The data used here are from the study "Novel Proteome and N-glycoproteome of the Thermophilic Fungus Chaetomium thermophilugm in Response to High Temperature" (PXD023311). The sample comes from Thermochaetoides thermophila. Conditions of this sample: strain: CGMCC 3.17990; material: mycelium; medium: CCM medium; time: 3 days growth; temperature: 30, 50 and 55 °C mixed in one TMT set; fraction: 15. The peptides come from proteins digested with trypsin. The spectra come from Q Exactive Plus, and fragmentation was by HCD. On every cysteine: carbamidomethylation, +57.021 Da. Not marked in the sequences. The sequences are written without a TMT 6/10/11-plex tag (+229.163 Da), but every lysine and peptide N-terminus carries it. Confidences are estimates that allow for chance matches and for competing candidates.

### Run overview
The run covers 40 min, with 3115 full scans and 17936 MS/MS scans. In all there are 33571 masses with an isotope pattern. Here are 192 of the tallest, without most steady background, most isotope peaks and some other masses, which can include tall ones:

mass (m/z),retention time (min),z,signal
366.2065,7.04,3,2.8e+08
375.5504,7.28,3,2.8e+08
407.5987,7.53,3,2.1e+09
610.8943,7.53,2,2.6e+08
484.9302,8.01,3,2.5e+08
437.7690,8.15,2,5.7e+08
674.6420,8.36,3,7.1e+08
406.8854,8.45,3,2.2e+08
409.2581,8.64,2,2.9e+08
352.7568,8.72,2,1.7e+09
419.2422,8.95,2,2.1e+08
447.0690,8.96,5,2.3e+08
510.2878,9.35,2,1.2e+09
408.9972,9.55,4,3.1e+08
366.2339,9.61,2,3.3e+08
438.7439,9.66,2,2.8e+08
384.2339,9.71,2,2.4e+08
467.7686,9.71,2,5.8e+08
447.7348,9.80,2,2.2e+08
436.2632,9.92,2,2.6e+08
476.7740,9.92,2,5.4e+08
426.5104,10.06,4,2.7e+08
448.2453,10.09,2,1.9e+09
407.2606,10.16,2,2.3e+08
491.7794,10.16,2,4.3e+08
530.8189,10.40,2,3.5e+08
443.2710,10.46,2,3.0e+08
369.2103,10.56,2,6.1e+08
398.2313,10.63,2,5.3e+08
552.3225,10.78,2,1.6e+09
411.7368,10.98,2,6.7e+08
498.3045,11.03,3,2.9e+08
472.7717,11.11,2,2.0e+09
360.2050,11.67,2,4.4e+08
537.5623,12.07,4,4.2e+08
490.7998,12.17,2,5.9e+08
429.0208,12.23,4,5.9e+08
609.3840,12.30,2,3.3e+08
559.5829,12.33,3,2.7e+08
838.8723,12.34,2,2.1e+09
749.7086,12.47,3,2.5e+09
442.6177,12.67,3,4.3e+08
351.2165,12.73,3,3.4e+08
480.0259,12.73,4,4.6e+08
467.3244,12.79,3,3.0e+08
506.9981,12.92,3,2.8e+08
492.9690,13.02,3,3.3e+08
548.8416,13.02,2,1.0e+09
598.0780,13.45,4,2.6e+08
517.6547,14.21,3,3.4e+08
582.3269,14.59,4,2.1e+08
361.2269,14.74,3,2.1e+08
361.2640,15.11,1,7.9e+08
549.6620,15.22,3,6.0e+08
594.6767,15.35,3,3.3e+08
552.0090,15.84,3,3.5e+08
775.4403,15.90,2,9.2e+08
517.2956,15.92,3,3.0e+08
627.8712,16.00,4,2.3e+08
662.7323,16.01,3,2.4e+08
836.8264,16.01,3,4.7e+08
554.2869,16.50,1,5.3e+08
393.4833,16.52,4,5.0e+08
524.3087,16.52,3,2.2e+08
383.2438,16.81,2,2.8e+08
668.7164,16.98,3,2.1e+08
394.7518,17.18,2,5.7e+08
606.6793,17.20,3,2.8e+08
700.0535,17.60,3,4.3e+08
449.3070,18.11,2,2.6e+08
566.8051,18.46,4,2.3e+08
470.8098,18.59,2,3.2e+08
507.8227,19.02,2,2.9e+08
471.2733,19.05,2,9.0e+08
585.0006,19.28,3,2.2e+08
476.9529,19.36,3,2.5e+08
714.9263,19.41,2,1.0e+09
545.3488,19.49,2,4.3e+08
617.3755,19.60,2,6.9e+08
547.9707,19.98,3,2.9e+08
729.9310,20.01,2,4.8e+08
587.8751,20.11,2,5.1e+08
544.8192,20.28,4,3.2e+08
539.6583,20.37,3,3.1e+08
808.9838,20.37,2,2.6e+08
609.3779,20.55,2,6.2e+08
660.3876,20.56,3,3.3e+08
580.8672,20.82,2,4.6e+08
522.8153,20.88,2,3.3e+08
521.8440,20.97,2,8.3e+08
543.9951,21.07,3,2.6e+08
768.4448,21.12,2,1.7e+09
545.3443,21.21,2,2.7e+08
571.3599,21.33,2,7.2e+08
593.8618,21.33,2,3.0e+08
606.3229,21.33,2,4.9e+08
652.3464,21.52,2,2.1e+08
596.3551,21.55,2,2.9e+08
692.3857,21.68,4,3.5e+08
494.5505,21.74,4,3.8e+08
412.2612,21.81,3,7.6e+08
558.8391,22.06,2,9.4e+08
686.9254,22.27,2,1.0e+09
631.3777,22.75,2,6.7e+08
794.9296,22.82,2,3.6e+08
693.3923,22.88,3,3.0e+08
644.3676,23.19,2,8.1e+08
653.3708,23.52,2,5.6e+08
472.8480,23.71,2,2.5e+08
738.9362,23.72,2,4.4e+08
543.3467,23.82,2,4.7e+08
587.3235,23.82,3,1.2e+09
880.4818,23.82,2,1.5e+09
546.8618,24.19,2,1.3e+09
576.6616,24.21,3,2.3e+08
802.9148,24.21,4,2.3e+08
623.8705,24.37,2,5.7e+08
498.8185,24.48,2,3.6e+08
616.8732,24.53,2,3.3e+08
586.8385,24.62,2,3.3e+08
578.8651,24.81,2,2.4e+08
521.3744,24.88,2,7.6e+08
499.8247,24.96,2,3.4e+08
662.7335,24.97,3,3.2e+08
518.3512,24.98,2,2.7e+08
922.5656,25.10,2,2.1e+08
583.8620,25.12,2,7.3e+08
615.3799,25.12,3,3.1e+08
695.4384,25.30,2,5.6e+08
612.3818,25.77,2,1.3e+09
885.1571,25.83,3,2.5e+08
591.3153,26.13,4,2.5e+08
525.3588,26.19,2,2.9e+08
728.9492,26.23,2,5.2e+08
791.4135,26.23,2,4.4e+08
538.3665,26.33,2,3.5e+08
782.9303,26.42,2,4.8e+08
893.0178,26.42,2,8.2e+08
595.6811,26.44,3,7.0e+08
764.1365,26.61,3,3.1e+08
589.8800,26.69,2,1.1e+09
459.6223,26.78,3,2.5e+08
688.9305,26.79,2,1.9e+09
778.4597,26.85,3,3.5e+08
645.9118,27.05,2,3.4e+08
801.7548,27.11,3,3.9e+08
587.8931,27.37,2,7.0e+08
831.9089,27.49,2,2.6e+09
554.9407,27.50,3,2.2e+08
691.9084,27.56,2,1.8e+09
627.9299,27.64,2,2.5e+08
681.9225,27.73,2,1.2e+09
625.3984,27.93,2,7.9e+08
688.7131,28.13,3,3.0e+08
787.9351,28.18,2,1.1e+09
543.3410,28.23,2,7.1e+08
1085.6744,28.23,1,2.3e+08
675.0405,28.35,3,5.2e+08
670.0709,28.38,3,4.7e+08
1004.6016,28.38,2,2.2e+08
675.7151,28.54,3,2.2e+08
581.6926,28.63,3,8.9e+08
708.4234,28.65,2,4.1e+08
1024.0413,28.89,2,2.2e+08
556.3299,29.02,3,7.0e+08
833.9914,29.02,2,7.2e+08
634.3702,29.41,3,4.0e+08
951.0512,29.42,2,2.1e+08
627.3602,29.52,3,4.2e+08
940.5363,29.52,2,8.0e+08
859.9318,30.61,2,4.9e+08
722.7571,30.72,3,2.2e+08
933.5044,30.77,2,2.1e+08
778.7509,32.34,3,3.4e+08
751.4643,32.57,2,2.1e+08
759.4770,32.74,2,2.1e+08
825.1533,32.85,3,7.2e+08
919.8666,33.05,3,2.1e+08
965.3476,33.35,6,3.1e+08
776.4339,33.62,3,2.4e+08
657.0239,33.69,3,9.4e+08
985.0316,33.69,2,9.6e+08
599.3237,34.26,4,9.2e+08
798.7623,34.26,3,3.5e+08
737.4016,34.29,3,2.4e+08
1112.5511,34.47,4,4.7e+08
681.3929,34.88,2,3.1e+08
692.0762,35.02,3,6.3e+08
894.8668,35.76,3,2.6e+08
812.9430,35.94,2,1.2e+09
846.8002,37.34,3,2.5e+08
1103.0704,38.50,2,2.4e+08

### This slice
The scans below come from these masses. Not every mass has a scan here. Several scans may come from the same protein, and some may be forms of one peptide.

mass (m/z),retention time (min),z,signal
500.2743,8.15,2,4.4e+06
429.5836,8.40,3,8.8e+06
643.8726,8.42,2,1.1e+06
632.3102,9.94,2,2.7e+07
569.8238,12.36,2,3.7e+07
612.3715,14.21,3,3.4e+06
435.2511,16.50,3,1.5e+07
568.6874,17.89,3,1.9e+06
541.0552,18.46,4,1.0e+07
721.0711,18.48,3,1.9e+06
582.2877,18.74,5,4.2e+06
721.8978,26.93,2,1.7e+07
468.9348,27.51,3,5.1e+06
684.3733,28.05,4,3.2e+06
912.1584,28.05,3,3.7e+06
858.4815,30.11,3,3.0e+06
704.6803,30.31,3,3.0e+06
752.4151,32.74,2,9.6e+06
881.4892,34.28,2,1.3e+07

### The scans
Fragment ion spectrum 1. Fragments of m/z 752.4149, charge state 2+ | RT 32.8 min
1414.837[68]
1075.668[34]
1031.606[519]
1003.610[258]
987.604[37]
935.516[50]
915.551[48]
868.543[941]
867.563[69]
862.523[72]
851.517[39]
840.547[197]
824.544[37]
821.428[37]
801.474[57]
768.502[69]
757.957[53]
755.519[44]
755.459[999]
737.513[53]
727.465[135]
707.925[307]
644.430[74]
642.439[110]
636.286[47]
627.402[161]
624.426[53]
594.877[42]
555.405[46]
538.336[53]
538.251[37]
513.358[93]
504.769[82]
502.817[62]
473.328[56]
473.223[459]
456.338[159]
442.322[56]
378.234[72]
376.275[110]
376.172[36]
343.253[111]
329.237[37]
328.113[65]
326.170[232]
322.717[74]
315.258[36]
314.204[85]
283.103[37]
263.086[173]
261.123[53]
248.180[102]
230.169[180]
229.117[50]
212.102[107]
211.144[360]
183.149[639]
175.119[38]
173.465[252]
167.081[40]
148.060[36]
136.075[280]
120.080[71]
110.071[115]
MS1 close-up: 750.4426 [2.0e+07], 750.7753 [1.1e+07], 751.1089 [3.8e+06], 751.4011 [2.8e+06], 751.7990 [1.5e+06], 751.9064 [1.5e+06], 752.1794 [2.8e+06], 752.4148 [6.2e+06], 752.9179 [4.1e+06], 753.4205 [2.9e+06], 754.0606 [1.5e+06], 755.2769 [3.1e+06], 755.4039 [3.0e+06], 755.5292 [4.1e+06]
Peak labels: 148.06 [y1], 263.09 [y2], 376.17 [y3], 473.22 [y4], 636.29 [y5], 343.25 [b1], 456.34 [b2], 513.36 [b3], 627.40 [b4], 755.46 [b5], 868.54 [b6], 1031.61 [b7], 851.52 [b6-17], 315.26 [a1], 727.47 [a5], 840.55 [a6], 1003.61 [a7], 183.15 [int PI-28], 211.14 [int PI], 229.12 [int ID], 261.12 [int YP], 326.17 [int PID], 136.08 [imm(Y)], 230.17 [whole tag]
Interpretation: LLGNQLYPIDE [99%]
From: DM2 domain-containing protein (CTHT_0000310, G0RXT4, Chaetomium thermophilum)

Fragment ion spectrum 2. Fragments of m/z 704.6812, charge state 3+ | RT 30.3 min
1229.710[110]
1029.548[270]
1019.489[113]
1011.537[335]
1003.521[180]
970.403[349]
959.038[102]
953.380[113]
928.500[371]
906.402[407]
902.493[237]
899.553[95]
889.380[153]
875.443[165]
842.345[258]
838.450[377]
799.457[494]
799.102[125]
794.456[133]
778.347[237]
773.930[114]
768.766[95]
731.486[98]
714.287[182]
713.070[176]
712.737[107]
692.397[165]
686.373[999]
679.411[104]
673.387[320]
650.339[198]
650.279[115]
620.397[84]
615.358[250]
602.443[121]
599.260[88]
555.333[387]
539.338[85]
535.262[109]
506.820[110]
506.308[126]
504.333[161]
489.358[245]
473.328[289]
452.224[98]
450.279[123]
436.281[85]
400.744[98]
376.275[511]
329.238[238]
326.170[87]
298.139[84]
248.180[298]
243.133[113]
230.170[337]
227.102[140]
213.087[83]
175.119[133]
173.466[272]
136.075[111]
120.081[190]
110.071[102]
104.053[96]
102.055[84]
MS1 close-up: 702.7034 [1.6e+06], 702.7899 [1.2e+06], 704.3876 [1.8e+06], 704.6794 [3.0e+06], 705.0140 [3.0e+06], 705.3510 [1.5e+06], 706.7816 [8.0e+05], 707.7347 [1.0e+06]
Peak labels: 175.12 [y1], 452.22 [y3], 599.26 [y4], 714.29 [y5], 842.35 [y6], 970.40 [y7], 329.24 [b1], 555.33 [b3], 686.37 [b4], 799.46 [b5], 928.50 [b6], 1029.55 [b7], 535.26 [y4-64], 778.35 [y6-64], 906.40 [y7-64], 953.38 [y7-17], 1019.49 [y8-64], 1011.54 [b7-18], 102.06 [imm(E)], 104.05 [imm(M)], 136.08 [imm(Y)], 230.17 [whole tag]
Interpretation: VPEMLETIQQDM[Oxidation]YNR [99%]
From: proline--tRNA ligase (CTHT_0036140, G0S7A3, Chaetomium thermophilum)

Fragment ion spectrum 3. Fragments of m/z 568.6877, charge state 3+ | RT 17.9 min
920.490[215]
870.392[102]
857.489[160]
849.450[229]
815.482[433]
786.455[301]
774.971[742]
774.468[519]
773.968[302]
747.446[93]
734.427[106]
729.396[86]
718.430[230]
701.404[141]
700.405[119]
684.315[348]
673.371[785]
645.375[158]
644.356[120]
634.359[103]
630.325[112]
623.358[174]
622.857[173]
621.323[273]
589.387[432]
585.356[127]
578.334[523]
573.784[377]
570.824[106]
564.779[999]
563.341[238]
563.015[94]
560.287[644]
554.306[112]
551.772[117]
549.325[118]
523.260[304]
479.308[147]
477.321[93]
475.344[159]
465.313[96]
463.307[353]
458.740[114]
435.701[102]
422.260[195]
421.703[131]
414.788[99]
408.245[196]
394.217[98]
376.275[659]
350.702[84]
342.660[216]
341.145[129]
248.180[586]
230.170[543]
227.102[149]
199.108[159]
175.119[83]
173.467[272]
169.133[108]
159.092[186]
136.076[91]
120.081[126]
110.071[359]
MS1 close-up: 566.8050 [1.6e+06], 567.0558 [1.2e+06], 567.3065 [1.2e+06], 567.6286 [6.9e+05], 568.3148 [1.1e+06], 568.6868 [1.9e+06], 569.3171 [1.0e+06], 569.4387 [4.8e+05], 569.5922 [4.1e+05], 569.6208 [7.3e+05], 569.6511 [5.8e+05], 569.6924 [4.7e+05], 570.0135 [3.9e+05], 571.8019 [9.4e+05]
Peak labels: 376.28 [y1], 634.36 [y3], 747.45 [y4], 414.79 [b3^2], 479.31 [b4^2], 563.02 [precursor-17^3], 230.17 [whole tag]
Interpretation: KLQELEEK [50%]
From: Nucleolar complex protein 14 (CTHT_0053180, G0SDW0, Chaetomium thermophilum), if the peptide is right

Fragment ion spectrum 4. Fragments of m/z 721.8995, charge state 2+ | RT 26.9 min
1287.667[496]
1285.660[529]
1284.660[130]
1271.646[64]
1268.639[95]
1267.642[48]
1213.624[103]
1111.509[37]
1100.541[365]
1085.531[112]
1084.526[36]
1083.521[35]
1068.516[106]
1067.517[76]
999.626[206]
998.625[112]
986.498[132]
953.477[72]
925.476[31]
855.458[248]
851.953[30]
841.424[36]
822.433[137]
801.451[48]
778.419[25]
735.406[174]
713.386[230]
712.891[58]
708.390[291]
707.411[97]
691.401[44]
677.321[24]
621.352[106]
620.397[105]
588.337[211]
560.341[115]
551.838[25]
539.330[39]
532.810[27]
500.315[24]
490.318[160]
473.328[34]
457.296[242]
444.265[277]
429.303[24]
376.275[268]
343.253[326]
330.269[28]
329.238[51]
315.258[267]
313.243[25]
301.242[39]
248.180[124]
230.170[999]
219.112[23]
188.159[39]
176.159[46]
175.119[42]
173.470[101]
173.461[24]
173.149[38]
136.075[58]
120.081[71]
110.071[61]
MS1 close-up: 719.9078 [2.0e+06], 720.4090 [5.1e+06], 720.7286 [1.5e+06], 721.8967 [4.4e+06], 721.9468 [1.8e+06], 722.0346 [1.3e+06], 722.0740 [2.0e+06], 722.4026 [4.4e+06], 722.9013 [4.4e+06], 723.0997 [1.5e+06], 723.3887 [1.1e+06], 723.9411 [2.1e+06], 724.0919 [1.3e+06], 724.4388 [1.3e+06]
Peak labels: 376.28 [y1], 490.32 [y2], 621.35 [y3], 708.39 [y4], 855.46 [y5], 986.50 [y6], 1100.54 [y7], 343.25 [b1], 457.30 [b2], 588.34 [b3], 735.41 [b4], 822.43 [b5], 953.48 [b6], 1067.52 [b7], 1083.52 [y7-17], 315.26 [a1], 429.30 [a2], 560.34 [a3], 707.41 [a4], 925.48 [a6], 712.89 [precursor-18^2], 713.39 [precursor-17^2], 120.08 [imm(F)], 230.17 [whole tag], 1084.53 [y7-17 13C]
Interpretation: INMFSMNK [99%]
From: DM2 domain-containing protein (CTHT_0000310, G0RXT4, Chaetomium thermophilum)

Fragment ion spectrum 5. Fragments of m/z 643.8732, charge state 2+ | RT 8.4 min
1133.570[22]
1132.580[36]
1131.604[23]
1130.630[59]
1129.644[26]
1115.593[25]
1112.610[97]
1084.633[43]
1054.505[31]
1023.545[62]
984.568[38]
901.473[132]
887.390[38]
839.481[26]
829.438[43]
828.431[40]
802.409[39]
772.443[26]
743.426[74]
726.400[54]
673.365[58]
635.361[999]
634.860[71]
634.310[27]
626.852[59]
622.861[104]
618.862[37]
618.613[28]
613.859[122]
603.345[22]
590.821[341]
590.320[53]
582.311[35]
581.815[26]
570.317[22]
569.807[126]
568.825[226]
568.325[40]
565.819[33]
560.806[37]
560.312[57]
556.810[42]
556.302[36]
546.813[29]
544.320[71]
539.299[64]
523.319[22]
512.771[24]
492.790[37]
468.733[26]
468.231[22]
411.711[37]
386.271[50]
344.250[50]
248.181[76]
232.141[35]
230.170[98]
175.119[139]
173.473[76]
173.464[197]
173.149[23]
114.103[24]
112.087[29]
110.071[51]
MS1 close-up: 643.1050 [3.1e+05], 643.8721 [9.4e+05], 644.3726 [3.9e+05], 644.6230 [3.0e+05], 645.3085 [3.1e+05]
Peak labels: 175.12 [y1], 544.32 [y4], 673.37 [y5], 802.41 [y6], 901.47 [y7], 386.27 [b1], 743.43 [b4], 984.57 [b6], 492.79 [b6^2], 1112.61 [b7], 556.81 [b7^2], 726.40 [b4-17], 839.48 [b5-17], 1084.63 [a7], 634.86 [precursor-18^2], 635.36 [precursor-17^2], 112.09 [imm(R-17)], 230.17 [whole tag]
Interpretation: RVEELQQR [99%]
From: OPA3-like protein (CTHT_0054020, G0SBL6, Chaetomium thermophilum)

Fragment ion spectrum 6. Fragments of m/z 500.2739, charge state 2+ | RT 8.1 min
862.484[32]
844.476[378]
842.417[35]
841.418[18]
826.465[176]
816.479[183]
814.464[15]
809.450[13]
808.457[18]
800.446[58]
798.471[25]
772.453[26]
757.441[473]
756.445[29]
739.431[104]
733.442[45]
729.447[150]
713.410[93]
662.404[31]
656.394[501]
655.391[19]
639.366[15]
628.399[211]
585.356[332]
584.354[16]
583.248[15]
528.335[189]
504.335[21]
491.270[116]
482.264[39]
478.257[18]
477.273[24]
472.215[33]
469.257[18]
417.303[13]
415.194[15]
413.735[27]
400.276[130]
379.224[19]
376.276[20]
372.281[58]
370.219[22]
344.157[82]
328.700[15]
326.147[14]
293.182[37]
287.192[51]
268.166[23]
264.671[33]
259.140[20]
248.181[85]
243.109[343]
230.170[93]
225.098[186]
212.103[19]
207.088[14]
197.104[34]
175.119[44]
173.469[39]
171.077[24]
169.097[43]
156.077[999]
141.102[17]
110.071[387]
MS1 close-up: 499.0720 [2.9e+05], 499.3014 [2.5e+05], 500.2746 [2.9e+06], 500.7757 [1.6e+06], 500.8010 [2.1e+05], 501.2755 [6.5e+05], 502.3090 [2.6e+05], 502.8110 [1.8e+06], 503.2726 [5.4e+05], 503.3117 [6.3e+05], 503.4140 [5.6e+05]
Peak labels: 156.08 [y1], 243.11 [y2], 344.16 [y3], 415.19 [y4], 472.22 [y5], 287.19 [b1], 400.28 [b2], 528.34 [b3], 585.36 [b4], 656.39 [b5], 757.44 [b6], 844.48 [b7], 225.10 [y2-18], 326.15 [y3-18], 583.25 [y6-17], 639.37 [b5-17], 739.43 [b6-18], 826.47 [b7-18], 372.28 [a2], 628.40 [a5], 729.45 [a6], 816.48 [a7], 491.27 [precursor-18^2], 110.07 [imm(H)], 230.17 [whole tag]
Interpretation: GIQGATSH [99%]
From: proline--tRNA ligase (CTHT_0036140, G0S7A3, Chaetomium thermophilum)

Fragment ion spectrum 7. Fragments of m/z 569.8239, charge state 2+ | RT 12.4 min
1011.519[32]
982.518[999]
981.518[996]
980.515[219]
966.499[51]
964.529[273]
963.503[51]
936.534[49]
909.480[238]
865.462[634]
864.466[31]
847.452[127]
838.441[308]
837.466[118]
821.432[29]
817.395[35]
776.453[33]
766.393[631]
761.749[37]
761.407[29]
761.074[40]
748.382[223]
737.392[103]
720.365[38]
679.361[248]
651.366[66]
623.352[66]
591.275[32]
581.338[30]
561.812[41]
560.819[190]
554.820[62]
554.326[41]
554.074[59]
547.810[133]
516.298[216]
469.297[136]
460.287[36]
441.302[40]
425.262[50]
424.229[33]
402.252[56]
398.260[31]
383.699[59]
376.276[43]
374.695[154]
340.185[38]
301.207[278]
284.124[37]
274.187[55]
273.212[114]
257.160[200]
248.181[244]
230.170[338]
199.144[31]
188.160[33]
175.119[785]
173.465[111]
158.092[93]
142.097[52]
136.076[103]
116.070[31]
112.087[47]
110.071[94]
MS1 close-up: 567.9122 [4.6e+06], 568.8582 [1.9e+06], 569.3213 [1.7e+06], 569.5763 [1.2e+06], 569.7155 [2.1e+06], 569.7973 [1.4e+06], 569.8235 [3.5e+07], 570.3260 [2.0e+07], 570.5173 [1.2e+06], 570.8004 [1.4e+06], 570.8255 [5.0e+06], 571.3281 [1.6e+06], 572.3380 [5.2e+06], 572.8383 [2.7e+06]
Peak labels: 175.12 [y1], 274.19 [y2], 460.29 [y4], 623.35 [y5], 737.39 [y6], 838.44 [y7], 301.21 [b1], 402.25 [b2], 516.30 [b3], 679.36 [b4], 766.39 [b5], 865.46 [b6], 964.53 [b7], 158.09 [y1-17], 257.16 [y2-17], 720.37 [y6-17], 748.38 [b5-18], 847.45 [b6-18], 273.21 [a1], 651.37 [a4], 837.47 [a6], 936.53 [a7], 560.82 [precursor-18^2], 199.14 [int VV], 112.09 [imm(R-17)], 136.08 [imm(Y)], 230.17 [whole tag]
Interpretation: ATNYSVVR [99%]
From: L-ornithine N(5)-monooxygenase [NAD(P)H] (CTHT_0021170, G0S8B7, Chaetomium thermophilum)

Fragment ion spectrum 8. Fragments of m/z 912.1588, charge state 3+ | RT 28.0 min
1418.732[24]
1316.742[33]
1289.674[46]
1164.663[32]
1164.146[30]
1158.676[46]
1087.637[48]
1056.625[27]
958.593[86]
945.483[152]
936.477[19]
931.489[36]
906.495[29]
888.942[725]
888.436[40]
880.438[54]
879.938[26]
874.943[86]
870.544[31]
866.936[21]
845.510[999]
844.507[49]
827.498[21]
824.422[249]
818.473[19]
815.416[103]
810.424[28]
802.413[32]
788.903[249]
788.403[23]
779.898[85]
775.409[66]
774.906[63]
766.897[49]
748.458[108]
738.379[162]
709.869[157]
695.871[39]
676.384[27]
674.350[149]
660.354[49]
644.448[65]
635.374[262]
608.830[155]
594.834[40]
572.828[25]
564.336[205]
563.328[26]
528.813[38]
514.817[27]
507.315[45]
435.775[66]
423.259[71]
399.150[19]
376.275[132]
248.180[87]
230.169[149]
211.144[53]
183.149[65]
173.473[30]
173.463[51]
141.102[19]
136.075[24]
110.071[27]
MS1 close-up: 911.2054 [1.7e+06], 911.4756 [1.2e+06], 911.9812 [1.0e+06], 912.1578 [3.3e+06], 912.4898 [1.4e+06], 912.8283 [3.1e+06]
Peak labels: 376.28 [y1], 507.32 [y2], 564.34 [y3], 635.37 [y4], 748.46 [y5], 845.51 [y6], 423.26 [y6^2], 958.59 [y7], 1087.64 [y8], 1158.68 [y9], 1316.74 [y11], 644.45 [b2], 870.54 [b4], 435.78 [b4^2], 1056.63 [b5], 528.81 [b5^2], 608.83 [b6^2], 674.35 [b7^2], 1418.73 [b8], 709.87 [b8^2], 738.38 [b9^2], 788.90 [b10^2], 824.42 [b11^2], 888.94 [b12^2], 945.48 [b13^2], 779.90 [b10-18^2], 815.42 [b11-18^2], 879.94 [b12-18^2], 880.44 [b12-17^2], 936.48 [b13-18^2], 183.15 [int IP-28], 211.14 [int IP], 230.17 [whole tag]
Interpretation: GKPEWCMAGTAEIPLAGMK [99%]
From: serine--tRNA ligase (CTHT_0007410, G0RYP4, Chaetomium thermophilum)

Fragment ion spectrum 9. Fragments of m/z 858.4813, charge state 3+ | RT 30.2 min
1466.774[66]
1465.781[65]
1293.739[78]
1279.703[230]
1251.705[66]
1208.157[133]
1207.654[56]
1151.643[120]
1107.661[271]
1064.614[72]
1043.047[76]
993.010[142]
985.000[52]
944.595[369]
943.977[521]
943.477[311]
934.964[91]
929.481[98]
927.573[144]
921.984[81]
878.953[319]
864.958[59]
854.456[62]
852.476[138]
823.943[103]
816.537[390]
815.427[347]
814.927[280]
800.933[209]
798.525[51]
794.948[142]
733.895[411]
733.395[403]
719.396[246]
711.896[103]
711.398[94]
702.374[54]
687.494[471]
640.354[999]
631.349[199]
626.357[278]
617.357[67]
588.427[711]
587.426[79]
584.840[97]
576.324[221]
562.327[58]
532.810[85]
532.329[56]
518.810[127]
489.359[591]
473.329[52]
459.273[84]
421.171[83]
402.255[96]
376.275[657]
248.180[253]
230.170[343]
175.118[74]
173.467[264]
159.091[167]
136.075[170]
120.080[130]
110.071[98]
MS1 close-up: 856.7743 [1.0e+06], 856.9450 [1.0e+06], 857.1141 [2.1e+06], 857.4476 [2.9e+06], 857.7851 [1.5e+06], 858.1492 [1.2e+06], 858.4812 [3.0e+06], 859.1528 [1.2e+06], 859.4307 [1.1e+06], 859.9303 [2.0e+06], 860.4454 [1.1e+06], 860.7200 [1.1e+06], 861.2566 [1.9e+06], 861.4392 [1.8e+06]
Peak labels: 376.28 [y1], 489.36 [y2], 588.43 [y3], 687.49 [y4], 816.54 [y5], 944.60 [y6], 1107.66 [y7], 1293.74 [y8], 711.40 [y9^2], 587.43 [b1], 402.26 [b3^2], 459.27 [b4^2], 1064.61 [b5], 532.81 [b5^2], 1151.64 [b6], 576.32 [b6^2], 1279.70 [b7], 640.35 [b7^2], 1465.78 [b8], 733.40 [b8^2], 814.93 [b9^2], 878.95 [b10^2], 943.48 [b11^2], 993.01 [b12^2], 798.53 [y5-18], 927.57 [y6-17], 985.00 [y14-17^2], 631.35 [b7-18^2], 934.96 [b11-17^2], 1251.71 [a7], 852.48 [precursor-17^3], 421.17 [int YQE], 120.08 [imm(F)], 136.08 [imm(Y)], 159.09 [imm(W)], 230.17 [whole tag], 711.90 [y9^2 13C], 733.90 [b8^2 13C], 815.43 [b9^2 13C], 943.98 [b11^2 13C], 1466.77 [b8 13C]
Interpretation: KSENFSQWYQEVVLK isolated at M+1 [99%]
From: proline--tRNA ligase (CTHT_0036140, G0S7A3, Chaetomium thermophilum)

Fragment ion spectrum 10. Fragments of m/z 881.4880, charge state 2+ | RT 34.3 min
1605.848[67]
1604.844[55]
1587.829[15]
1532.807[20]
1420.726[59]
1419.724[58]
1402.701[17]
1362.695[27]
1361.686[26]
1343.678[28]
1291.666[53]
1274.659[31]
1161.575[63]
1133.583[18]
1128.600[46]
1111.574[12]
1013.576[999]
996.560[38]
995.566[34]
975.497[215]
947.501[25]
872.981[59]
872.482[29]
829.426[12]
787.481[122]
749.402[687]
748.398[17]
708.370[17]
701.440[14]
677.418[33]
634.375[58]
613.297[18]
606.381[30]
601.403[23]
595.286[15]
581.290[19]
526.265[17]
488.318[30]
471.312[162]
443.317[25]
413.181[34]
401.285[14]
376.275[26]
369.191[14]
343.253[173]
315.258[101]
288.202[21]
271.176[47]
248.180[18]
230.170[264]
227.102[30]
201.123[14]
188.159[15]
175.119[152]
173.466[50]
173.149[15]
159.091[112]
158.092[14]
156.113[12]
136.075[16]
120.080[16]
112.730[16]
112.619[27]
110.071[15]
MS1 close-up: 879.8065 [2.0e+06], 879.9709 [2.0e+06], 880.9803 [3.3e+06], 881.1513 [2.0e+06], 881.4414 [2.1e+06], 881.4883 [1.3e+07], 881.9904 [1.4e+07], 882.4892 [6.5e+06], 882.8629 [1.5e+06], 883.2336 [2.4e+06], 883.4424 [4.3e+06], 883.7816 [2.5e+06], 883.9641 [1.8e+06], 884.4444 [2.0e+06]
Peak labels: 175.12 [y1], 288.20 [y2], 401.29 [y3], 488.32 [y4], 601.40 [y5], 787.48 [y6], 1013.58 [y8], 1128.60 [y9], 1291.67 [y10], 1419.72 [y11], 343.25 [b1], 471.31 [b2], 634.38 [b3], 749.40 [b4], 975.50 [b6], 1161.58 [b7], 1274.66 [b8], 1361.69 [b9], 158.09 [y1-17], 271.18 [y2-17], 995.57 [y8-18], 1111.57 [y9-17], 1402.70 [y11-17], 829.43 [b5-17], 1343.68 [b9-18], 315.26 [a1], 443.32 [a2], 606.38 [a3], 947.50 [a6], 1133.58 [a7], 872.48 [precursor-18^2], 872.98 [precursor-17^2], 201.12 [int LS], 227.10 [int PE], 413.18 [int PEW], 526.27 [int PEWL], 613.30 [int PEWLS], 136.08 [imm(Y)], 159.09 [imm(W)], 230.17 [whole tag], 1362.70 [b9 13C], 1420.73 [y11 13C]
Interpretation: LQYDPEWLSILR [99%]
From: Lariat debranching enzyme C-terminal domain-containing protein (CTHT_0006420, G0RYE6, Chaetomium thermophilum)

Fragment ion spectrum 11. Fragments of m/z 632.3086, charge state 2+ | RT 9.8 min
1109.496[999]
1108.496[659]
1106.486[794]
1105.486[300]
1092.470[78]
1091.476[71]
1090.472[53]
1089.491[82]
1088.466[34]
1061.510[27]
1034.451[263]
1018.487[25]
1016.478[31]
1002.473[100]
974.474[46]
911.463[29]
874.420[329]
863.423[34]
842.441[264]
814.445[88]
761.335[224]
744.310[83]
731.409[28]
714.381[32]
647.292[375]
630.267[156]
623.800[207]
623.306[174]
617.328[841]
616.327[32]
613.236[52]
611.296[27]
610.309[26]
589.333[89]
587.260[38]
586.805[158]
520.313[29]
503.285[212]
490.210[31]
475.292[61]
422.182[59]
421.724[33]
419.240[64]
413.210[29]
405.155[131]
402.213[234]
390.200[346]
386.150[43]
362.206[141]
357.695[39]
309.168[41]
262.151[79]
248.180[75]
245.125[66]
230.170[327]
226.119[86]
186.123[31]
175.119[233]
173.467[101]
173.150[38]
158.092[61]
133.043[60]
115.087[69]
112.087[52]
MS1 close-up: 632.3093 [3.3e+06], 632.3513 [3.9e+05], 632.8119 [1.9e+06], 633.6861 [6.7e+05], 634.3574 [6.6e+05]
Peak labels: 175.12 [y1], 262.15 [y2], 422.18 [y3], 647.29 [y5], 761.34 [y6], 874.42 [y7], 390.20 [b1], 503.29 [b2], 617.33 [b3], 714.38 [b4], 842.44 [b5], 1002.47 [b6], 158.09 [y1-17], 245.13 [y2-17], 405.16 [y3-17], 630.27 [y5-17], 744.31 [y6-17], 362.21 [a1], 475.29 [a2], 589.33 [a3], 814.45 [a5], 974.47 [a6], 623.31 [precursor-18^2], 623.80 [precursor-17^2], 226.12 [int PQ], 386.15 [int PQC], 112.09 [imm(R-17)], 133.04 [imm(C(cam))], 230.17 [whole tag]
Interpretation: CLNPQCSR [99%]
From: proline--tRNA ligase (CTHT_0036140, G0S7A3, Chaetomium thermophilum)

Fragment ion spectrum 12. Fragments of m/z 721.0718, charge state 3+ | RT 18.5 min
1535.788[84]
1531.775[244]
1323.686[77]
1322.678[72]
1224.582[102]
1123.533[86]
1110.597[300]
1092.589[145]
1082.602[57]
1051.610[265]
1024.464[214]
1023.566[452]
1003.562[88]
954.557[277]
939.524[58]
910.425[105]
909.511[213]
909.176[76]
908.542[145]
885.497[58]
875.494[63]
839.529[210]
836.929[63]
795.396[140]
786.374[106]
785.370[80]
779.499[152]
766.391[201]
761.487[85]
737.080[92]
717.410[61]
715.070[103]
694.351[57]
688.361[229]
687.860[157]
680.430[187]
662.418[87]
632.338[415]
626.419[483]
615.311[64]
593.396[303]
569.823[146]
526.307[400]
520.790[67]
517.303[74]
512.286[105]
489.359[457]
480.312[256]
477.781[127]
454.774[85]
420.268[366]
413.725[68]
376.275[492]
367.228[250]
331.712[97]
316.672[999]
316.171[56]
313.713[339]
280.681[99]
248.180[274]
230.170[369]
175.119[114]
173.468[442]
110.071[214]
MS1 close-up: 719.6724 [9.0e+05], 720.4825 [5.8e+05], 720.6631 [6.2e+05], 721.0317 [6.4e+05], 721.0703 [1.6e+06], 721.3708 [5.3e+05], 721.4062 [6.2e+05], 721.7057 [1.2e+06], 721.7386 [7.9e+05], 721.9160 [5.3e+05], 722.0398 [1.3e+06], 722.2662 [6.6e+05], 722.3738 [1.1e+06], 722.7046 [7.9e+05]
Peak labels: 376.28 [y1], 489.36 [y2], 626.42 [y3], 313.71 [y3^2], 839.53 [y6], 420.27 [y6^2], 954.56 [y7], 477.78 [y7^2], 1051.61 [y8], 526.31 [y8^2], 569.82 [y9^2], 367.23 [b1], 480.31 [b2], 593.40 [b3], 680.43 [b4], 779.50 [b5], 908.54 [b6], 454.77 [b6^2], 1023.57 [b7], 512.29 [b7^2], 1110.60 [b8], 1322.68 [b10], 1535.79 [b13], 836.93 [b14^2], 662.42 [b4-18], 331.71 [b4-18^2], 761.49 [b5-18], 1092.59 [b8-18], 1082.60 [a8], 715.07 [precursor-18^3], 110.07 [imm(H)], 230.17 [whole tag], 1323.69 [b10 13C]
Interpretation: HILSVEDSPN[Deamidated]GGVHLK [99%]
From: L-ornithine N(5)-monooxygenase [NAD(P)H] (CTHT_0021170, G0S8B7, Chaetomium thermophilum)

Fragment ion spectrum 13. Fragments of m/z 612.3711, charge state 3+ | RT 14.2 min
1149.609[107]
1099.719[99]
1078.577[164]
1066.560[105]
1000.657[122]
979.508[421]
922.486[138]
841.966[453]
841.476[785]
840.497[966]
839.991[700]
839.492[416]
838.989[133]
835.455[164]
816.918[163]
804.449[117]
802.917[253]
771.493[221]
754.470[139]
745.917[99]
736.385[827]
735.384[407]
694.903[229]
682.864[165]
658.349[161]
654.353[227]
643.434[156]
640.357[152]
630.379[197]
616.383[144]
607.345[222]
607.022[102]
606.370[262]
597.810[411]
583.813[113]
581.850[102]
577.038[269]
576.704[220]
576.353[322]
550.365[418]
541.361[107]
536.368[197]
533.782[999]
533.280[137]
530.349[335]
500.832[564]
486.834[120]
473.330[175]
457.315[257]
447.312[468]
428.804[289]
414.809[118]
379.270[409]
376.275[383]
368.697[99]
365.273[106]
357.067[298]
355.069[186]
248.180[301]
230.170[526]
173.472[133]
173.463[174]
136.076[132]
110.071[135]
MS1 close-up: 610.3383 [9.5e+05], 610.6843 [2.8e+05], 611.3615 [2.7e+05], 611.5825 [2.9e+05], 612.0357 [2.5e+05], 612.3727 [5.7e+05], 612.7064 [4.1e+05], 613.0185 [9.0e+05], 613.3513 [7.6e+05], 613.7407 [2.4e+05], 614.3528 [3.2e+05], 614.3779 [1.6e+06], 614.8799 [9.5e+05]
Peak labels: 376.28 [y1], 447.31 [y2], 576.35 [y3], 736.39 [y4], 368.70 [y4^2], 835.46 [y5], 922.49 [y6], 979.51 [y7], 1078.58 [y8], 1149.61 [y9], 379.27 [b3^2], 428.80 [b4^2], 457.32 [b5^2], 1000.66 [b6], 500.83 [b6^2], 1099.72 [b7], 550.37 [b7^2], 630.38 [b8^2], 694.90 [b9^2], 541.36 [b7-18^2], 606.37 [precursor-18^3], 230.17 [whole tag]
Interpretation: KVAVGSVCEAK [99%]
From: AAA+ ATPase domain-containing protein (CTHT_0004010, G0RZS4, Chaetomium thermophilum)

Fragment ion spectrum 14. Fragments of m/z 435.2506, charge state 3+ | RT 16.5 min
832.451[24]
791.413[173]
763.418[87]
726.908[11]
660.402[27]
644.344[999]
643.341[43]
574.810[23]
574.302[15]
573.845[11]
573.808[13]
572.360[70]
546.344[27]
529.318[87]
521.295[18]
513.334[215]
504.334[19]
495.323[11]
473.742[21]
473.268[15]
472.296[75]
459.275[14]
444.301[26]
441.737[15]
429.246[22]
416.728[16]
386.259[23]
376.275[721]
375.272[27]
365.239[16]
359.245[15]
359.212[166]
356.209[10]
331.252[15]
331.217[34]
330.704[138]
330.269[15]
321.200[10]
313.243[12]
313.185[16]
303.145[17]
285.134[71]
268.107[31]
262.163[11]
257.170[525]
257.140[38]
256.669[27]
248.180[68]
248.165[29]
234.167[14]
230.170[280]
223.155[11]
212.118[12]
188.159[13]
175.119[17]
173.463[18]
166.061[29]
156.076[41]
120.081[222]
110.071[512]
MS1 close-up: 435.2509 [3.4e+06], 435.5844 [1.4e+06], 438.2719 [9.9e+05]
Peak labels: 376.28 [y1], 513.33 [y2], 257.17 [y2^2], 660.40 [y3], 330.70 [y3^2], 832.45 [y5], 416.73 [y5^2], 473.27 [y6^2], 359.21 [b1], 472.30 [b2], 529.32 [b3], 644.34 [b4], 791.41 [b5], 359.25 [y1-17], 495.32 [y2-18], 331.22 [a1], 444.30 [a2], 763.42 [a5], 429.25 [precursor-18^3], 257.14 [int FH-28], 285.13 [int FH], 110.07 [imm(H)], 120.08 [imm(F)], 230.17 [whole tag]
Interpretation: EIGDFHK [99%]
From: Lariat debranching enzyme C-terminal domain-containing protein (CTHT_0006420, G0RYE6, Chaetomium thermophilum)

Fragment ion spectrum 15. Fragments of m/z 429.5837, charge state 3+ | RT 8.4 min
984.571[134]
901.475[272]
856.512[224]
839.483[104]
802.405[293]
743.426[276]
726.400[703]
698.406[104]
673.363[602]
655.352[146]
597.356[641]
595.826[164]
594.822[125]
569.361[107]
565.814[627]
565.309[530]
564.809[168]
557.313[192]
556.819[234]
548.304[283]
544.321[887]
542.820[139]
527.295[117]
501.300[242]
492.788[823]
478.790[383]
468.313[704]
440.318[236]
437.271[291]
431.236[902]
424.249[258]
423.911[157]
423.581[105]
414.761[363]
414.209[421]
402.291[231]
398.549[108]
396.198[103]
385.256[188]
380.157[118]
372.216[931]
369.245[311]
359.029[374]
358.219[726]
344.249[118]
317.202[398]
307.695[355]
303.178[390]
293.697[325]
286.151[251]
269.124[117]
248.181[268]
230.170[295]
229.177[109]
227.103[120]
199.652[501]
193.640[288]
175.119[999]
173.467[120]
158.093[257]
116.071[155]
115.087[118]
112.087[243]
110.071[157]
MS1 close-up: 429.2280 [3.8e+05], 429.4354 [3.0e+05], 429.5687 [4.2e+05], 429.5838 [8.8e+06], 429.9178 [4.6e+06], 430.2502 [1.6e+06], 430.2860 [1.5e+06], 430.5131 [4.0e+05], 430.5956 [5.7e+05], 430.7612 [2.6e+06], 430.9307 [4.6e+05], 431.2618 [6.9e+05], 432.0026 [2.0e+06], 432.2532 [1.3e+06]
Same neutral mass as scan 5, in a different charge state and at about the same time. The peaks in common include that scan's b6, b6^2, b7^2, y1, y4, y5, y6 and y7.
Peak labels: 175.12 [y1], 303.18 [y2], 431.24 [y3], 544.32 [y4], 673.36 [y5], 802.41 [y6], 901.48 [y7], 193.64 [b1^2], 307.70 [b3^2], 743.43 [b4], 372.22 [b4^2], 856.51 [b5], 984.57 [b6], 492.79 [b6^2], 556.82 [b7^2], 158.09 [y1-17], 286.15 [y2-17], 414.21 [y3-17], 527.30 [y4-17], 655.35 [y5-18], 468.31 [b2-17], 597.36 [b3-17], 726.40 [b4-17], 839.48 [b5-17], 548.30 [b7-17^2], 423.58 [precursor-18^3], 423.91 [precursor-17^3], 112.09 [imm(R-17)], 230.17 [whole tag]
Interpretation: RVEELQQR [99%]
From: OPA3-like protein (CTHT_0054020, G0SBL6, Chaetomium thermophilum)

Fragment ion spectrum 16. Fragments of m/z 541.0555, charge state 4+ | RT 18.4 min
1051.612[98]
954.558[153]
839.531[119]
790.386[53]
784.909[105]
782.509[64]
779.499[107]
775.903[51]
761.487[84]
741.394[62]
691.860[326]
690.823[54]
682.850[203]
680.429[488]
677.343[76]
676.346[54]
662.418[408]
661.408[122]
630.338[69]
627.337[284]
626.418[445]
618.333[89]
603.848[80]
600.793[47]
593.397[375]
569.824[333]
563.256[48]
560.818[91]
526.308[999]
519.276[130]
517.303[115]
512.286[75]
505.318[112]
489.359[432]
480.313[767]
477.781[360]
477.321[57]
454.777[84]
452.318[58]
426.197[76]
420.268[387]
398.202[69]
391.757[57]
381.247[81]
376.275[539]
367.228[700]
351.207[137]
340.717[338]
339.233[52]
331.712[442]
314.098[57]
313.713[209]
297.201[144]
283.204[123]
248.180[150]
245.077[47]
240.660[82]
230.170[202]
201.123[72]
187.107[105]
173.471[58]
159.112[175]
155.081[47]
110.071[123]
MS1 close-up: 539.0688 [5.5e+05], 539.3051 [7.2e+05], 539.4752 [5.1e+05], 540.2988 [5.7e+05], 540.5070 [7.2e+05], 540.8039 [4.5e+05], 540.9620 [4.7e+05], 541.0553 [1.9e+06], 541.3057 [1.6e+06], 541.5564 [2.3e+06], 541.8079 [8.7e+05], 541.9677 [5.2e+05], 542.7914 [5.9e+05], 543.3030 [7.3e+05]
Same neutral mass as scan 12, in a different charge state and at about the same time. Recurring here: scan 12's y3^2, y6, y6^2, y7, y7^2, y8, y8^2 and y9^2.
Peak labels: 376.28 [y1], 489.36 [y2], 626.42 [y3], 313.71 [y3^2], 782.51 [y5], 391.76 [y5^2], 839.53 [y6], 420.27 [y6^2], 954.56 [y7], 477.78 [y7^2], 1051.61 [y8], 526.31 [y8^2], 351.21 [y8^3], 569.82 [y9^2], 627.34 [y10^2], 691.86 [y11^2], 741.39 [y12^2], 784.91 [y13^2], 367.23 [b1], 480.31 [b2], 240.66 [b2^2], 593.40 [b3], 297.20 [b3^2], 680.43 [b4], 340.72 [b4^2], 779.50 [b5], 454.78 [b6^2], 512.29 [b7^2], 560.82 [y9-18^2], 618.33 [y10-18^2], 682.85 [y11-18^2], 775.90 [y13-18^2], 662.42 [b4-18], 331.71 [b4-18^2], 761.49 [b5-18], 381.25 [b5-18^2], 339.23 [a1], 452.32 [a2], 159.11 [int SV-28], 187.11 [int SV], 201.12 [int LS], 245.08 [int ED], 426.20 [int PN[Deamidated]GGV], 563.26 [int PN[Deamidated]GGVH], 110.07 [imm(H)], 230.17 [whole tag]
Interpretation: HILSVEDSPN[Deamidated]GGVHLK [99%]
From: L-ornithine N(5)-monooxygenase [NAD(P)H] (CTHT_0021170, G0S8B7, Chaetomium thermophilum)

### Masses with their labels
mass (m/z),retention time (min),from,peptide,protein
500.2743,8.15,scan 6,GIQGATSH,proline--tRNA ligase (G0S7A3)
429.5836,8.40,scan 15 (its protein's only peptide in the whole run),RVEELQQR,OPA3-like protein (G0SBL6) (rests on one peptide)
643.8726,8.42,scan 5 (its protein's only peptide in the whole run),RVEELQQR,OPA3-like protein (G0SBL6) (rests on one peptide)
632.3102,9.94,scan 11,CLNPQCSR,proline--tRNA ligase (G0S7A3)
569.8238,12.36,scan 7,ATNYSVVR,L-ornithine N(5)-monooxygenase [NAD(P)H] (G0S8B7)
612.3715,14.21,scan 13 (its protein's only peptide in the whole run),KVAVGSVCEAK,AAA+ ATPase domain-containing protein (G0RZS4) (rests on one peptide)
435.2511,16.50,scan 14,EIGDFHK,Lariat debranching enzyme C-terminal domain-containing protein (G0RYE6)
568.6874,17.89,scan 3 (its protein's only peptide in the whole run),KLQELEEK (only a guess),"Nucleolar complex protein 14 (G0SDW0), if the peptide is right (rests on one peptide)"
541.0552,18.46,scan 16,HILSVEDSPN[Deamidated]GGVHLK,L-ornithine N(5)-monooxygenase [NAD(P)H] (G0S8B7)
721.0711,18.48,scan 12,HILSVEDSPN[Deamidated]GGVHLK,L-ornithine N(5)-monooxygenase [NAD(P)H] (G0S8B7)
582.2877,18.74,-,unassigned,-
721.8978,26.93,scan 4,INMFSMNK,DM2 domain-containing protein (G0RXT4)
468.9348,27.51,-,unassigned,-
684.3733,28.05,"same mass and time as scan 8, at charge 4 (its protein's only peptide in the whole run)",GKPEWCMAGTAEIPLAGMK,serine--tRNA ligase (G0RYP4) (rests on one peptide)
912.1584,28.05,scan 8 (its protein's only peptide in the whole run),GKPEWCMAGTAEIPLAGMK,serine--tRNA ligase (G0RYP4) (rests on one peptide)
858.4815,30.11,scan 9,KSENFSQWYQEVVLK isolated at M+1,proline--tRNA ligase (G0S7A3)
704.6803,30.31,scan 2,VPEMLETIQQDM[Oxidation]YNR,proline--tRNA ligase (G0S7A3)
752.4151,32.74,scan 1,LLGNQLYPIDE,DM2 domain-containing protein (G0RXT4)
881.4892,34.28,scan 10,LQYDPEWLSILR,Lariat debranching enzyme C-terminal domain-containing protein (G0RYE6)

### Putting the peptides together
- Scans 1 and 4: 2 peptides of DM2 domain-containing protein (CTHT_0000310, G0RXT4, Chaetomium thermophilum). These scans cover residues 222-240 of its 240 residues.
- Scans 2, 6, 9 and 11: 4 peptides of proline--tRNA ligase (CTHT_0036140, G0S7A3, Chaetomium thermophilum). These scans cover residues 44-58, 260-267, 426-440 and 527-534 of its 546 residues.
- Scans 7, 12 and 16: 2 peptides of L-ornithine N(5)-monooxygenase [NAD(P)H] (CTHT_0021170, G0S8B7, Chaetomium thermophilum). These scans cover residues 330-337 and 371-386 of its 491 residues.
- Scans 10 and 14: 2 peptides of Lariat debranching enzyme C-terminal domain-containing protein (CTHT_0006420, G0RYE6, Chaetomium thermophilum). These scans cover residues 73-79 and 362-373 of its 523 residues.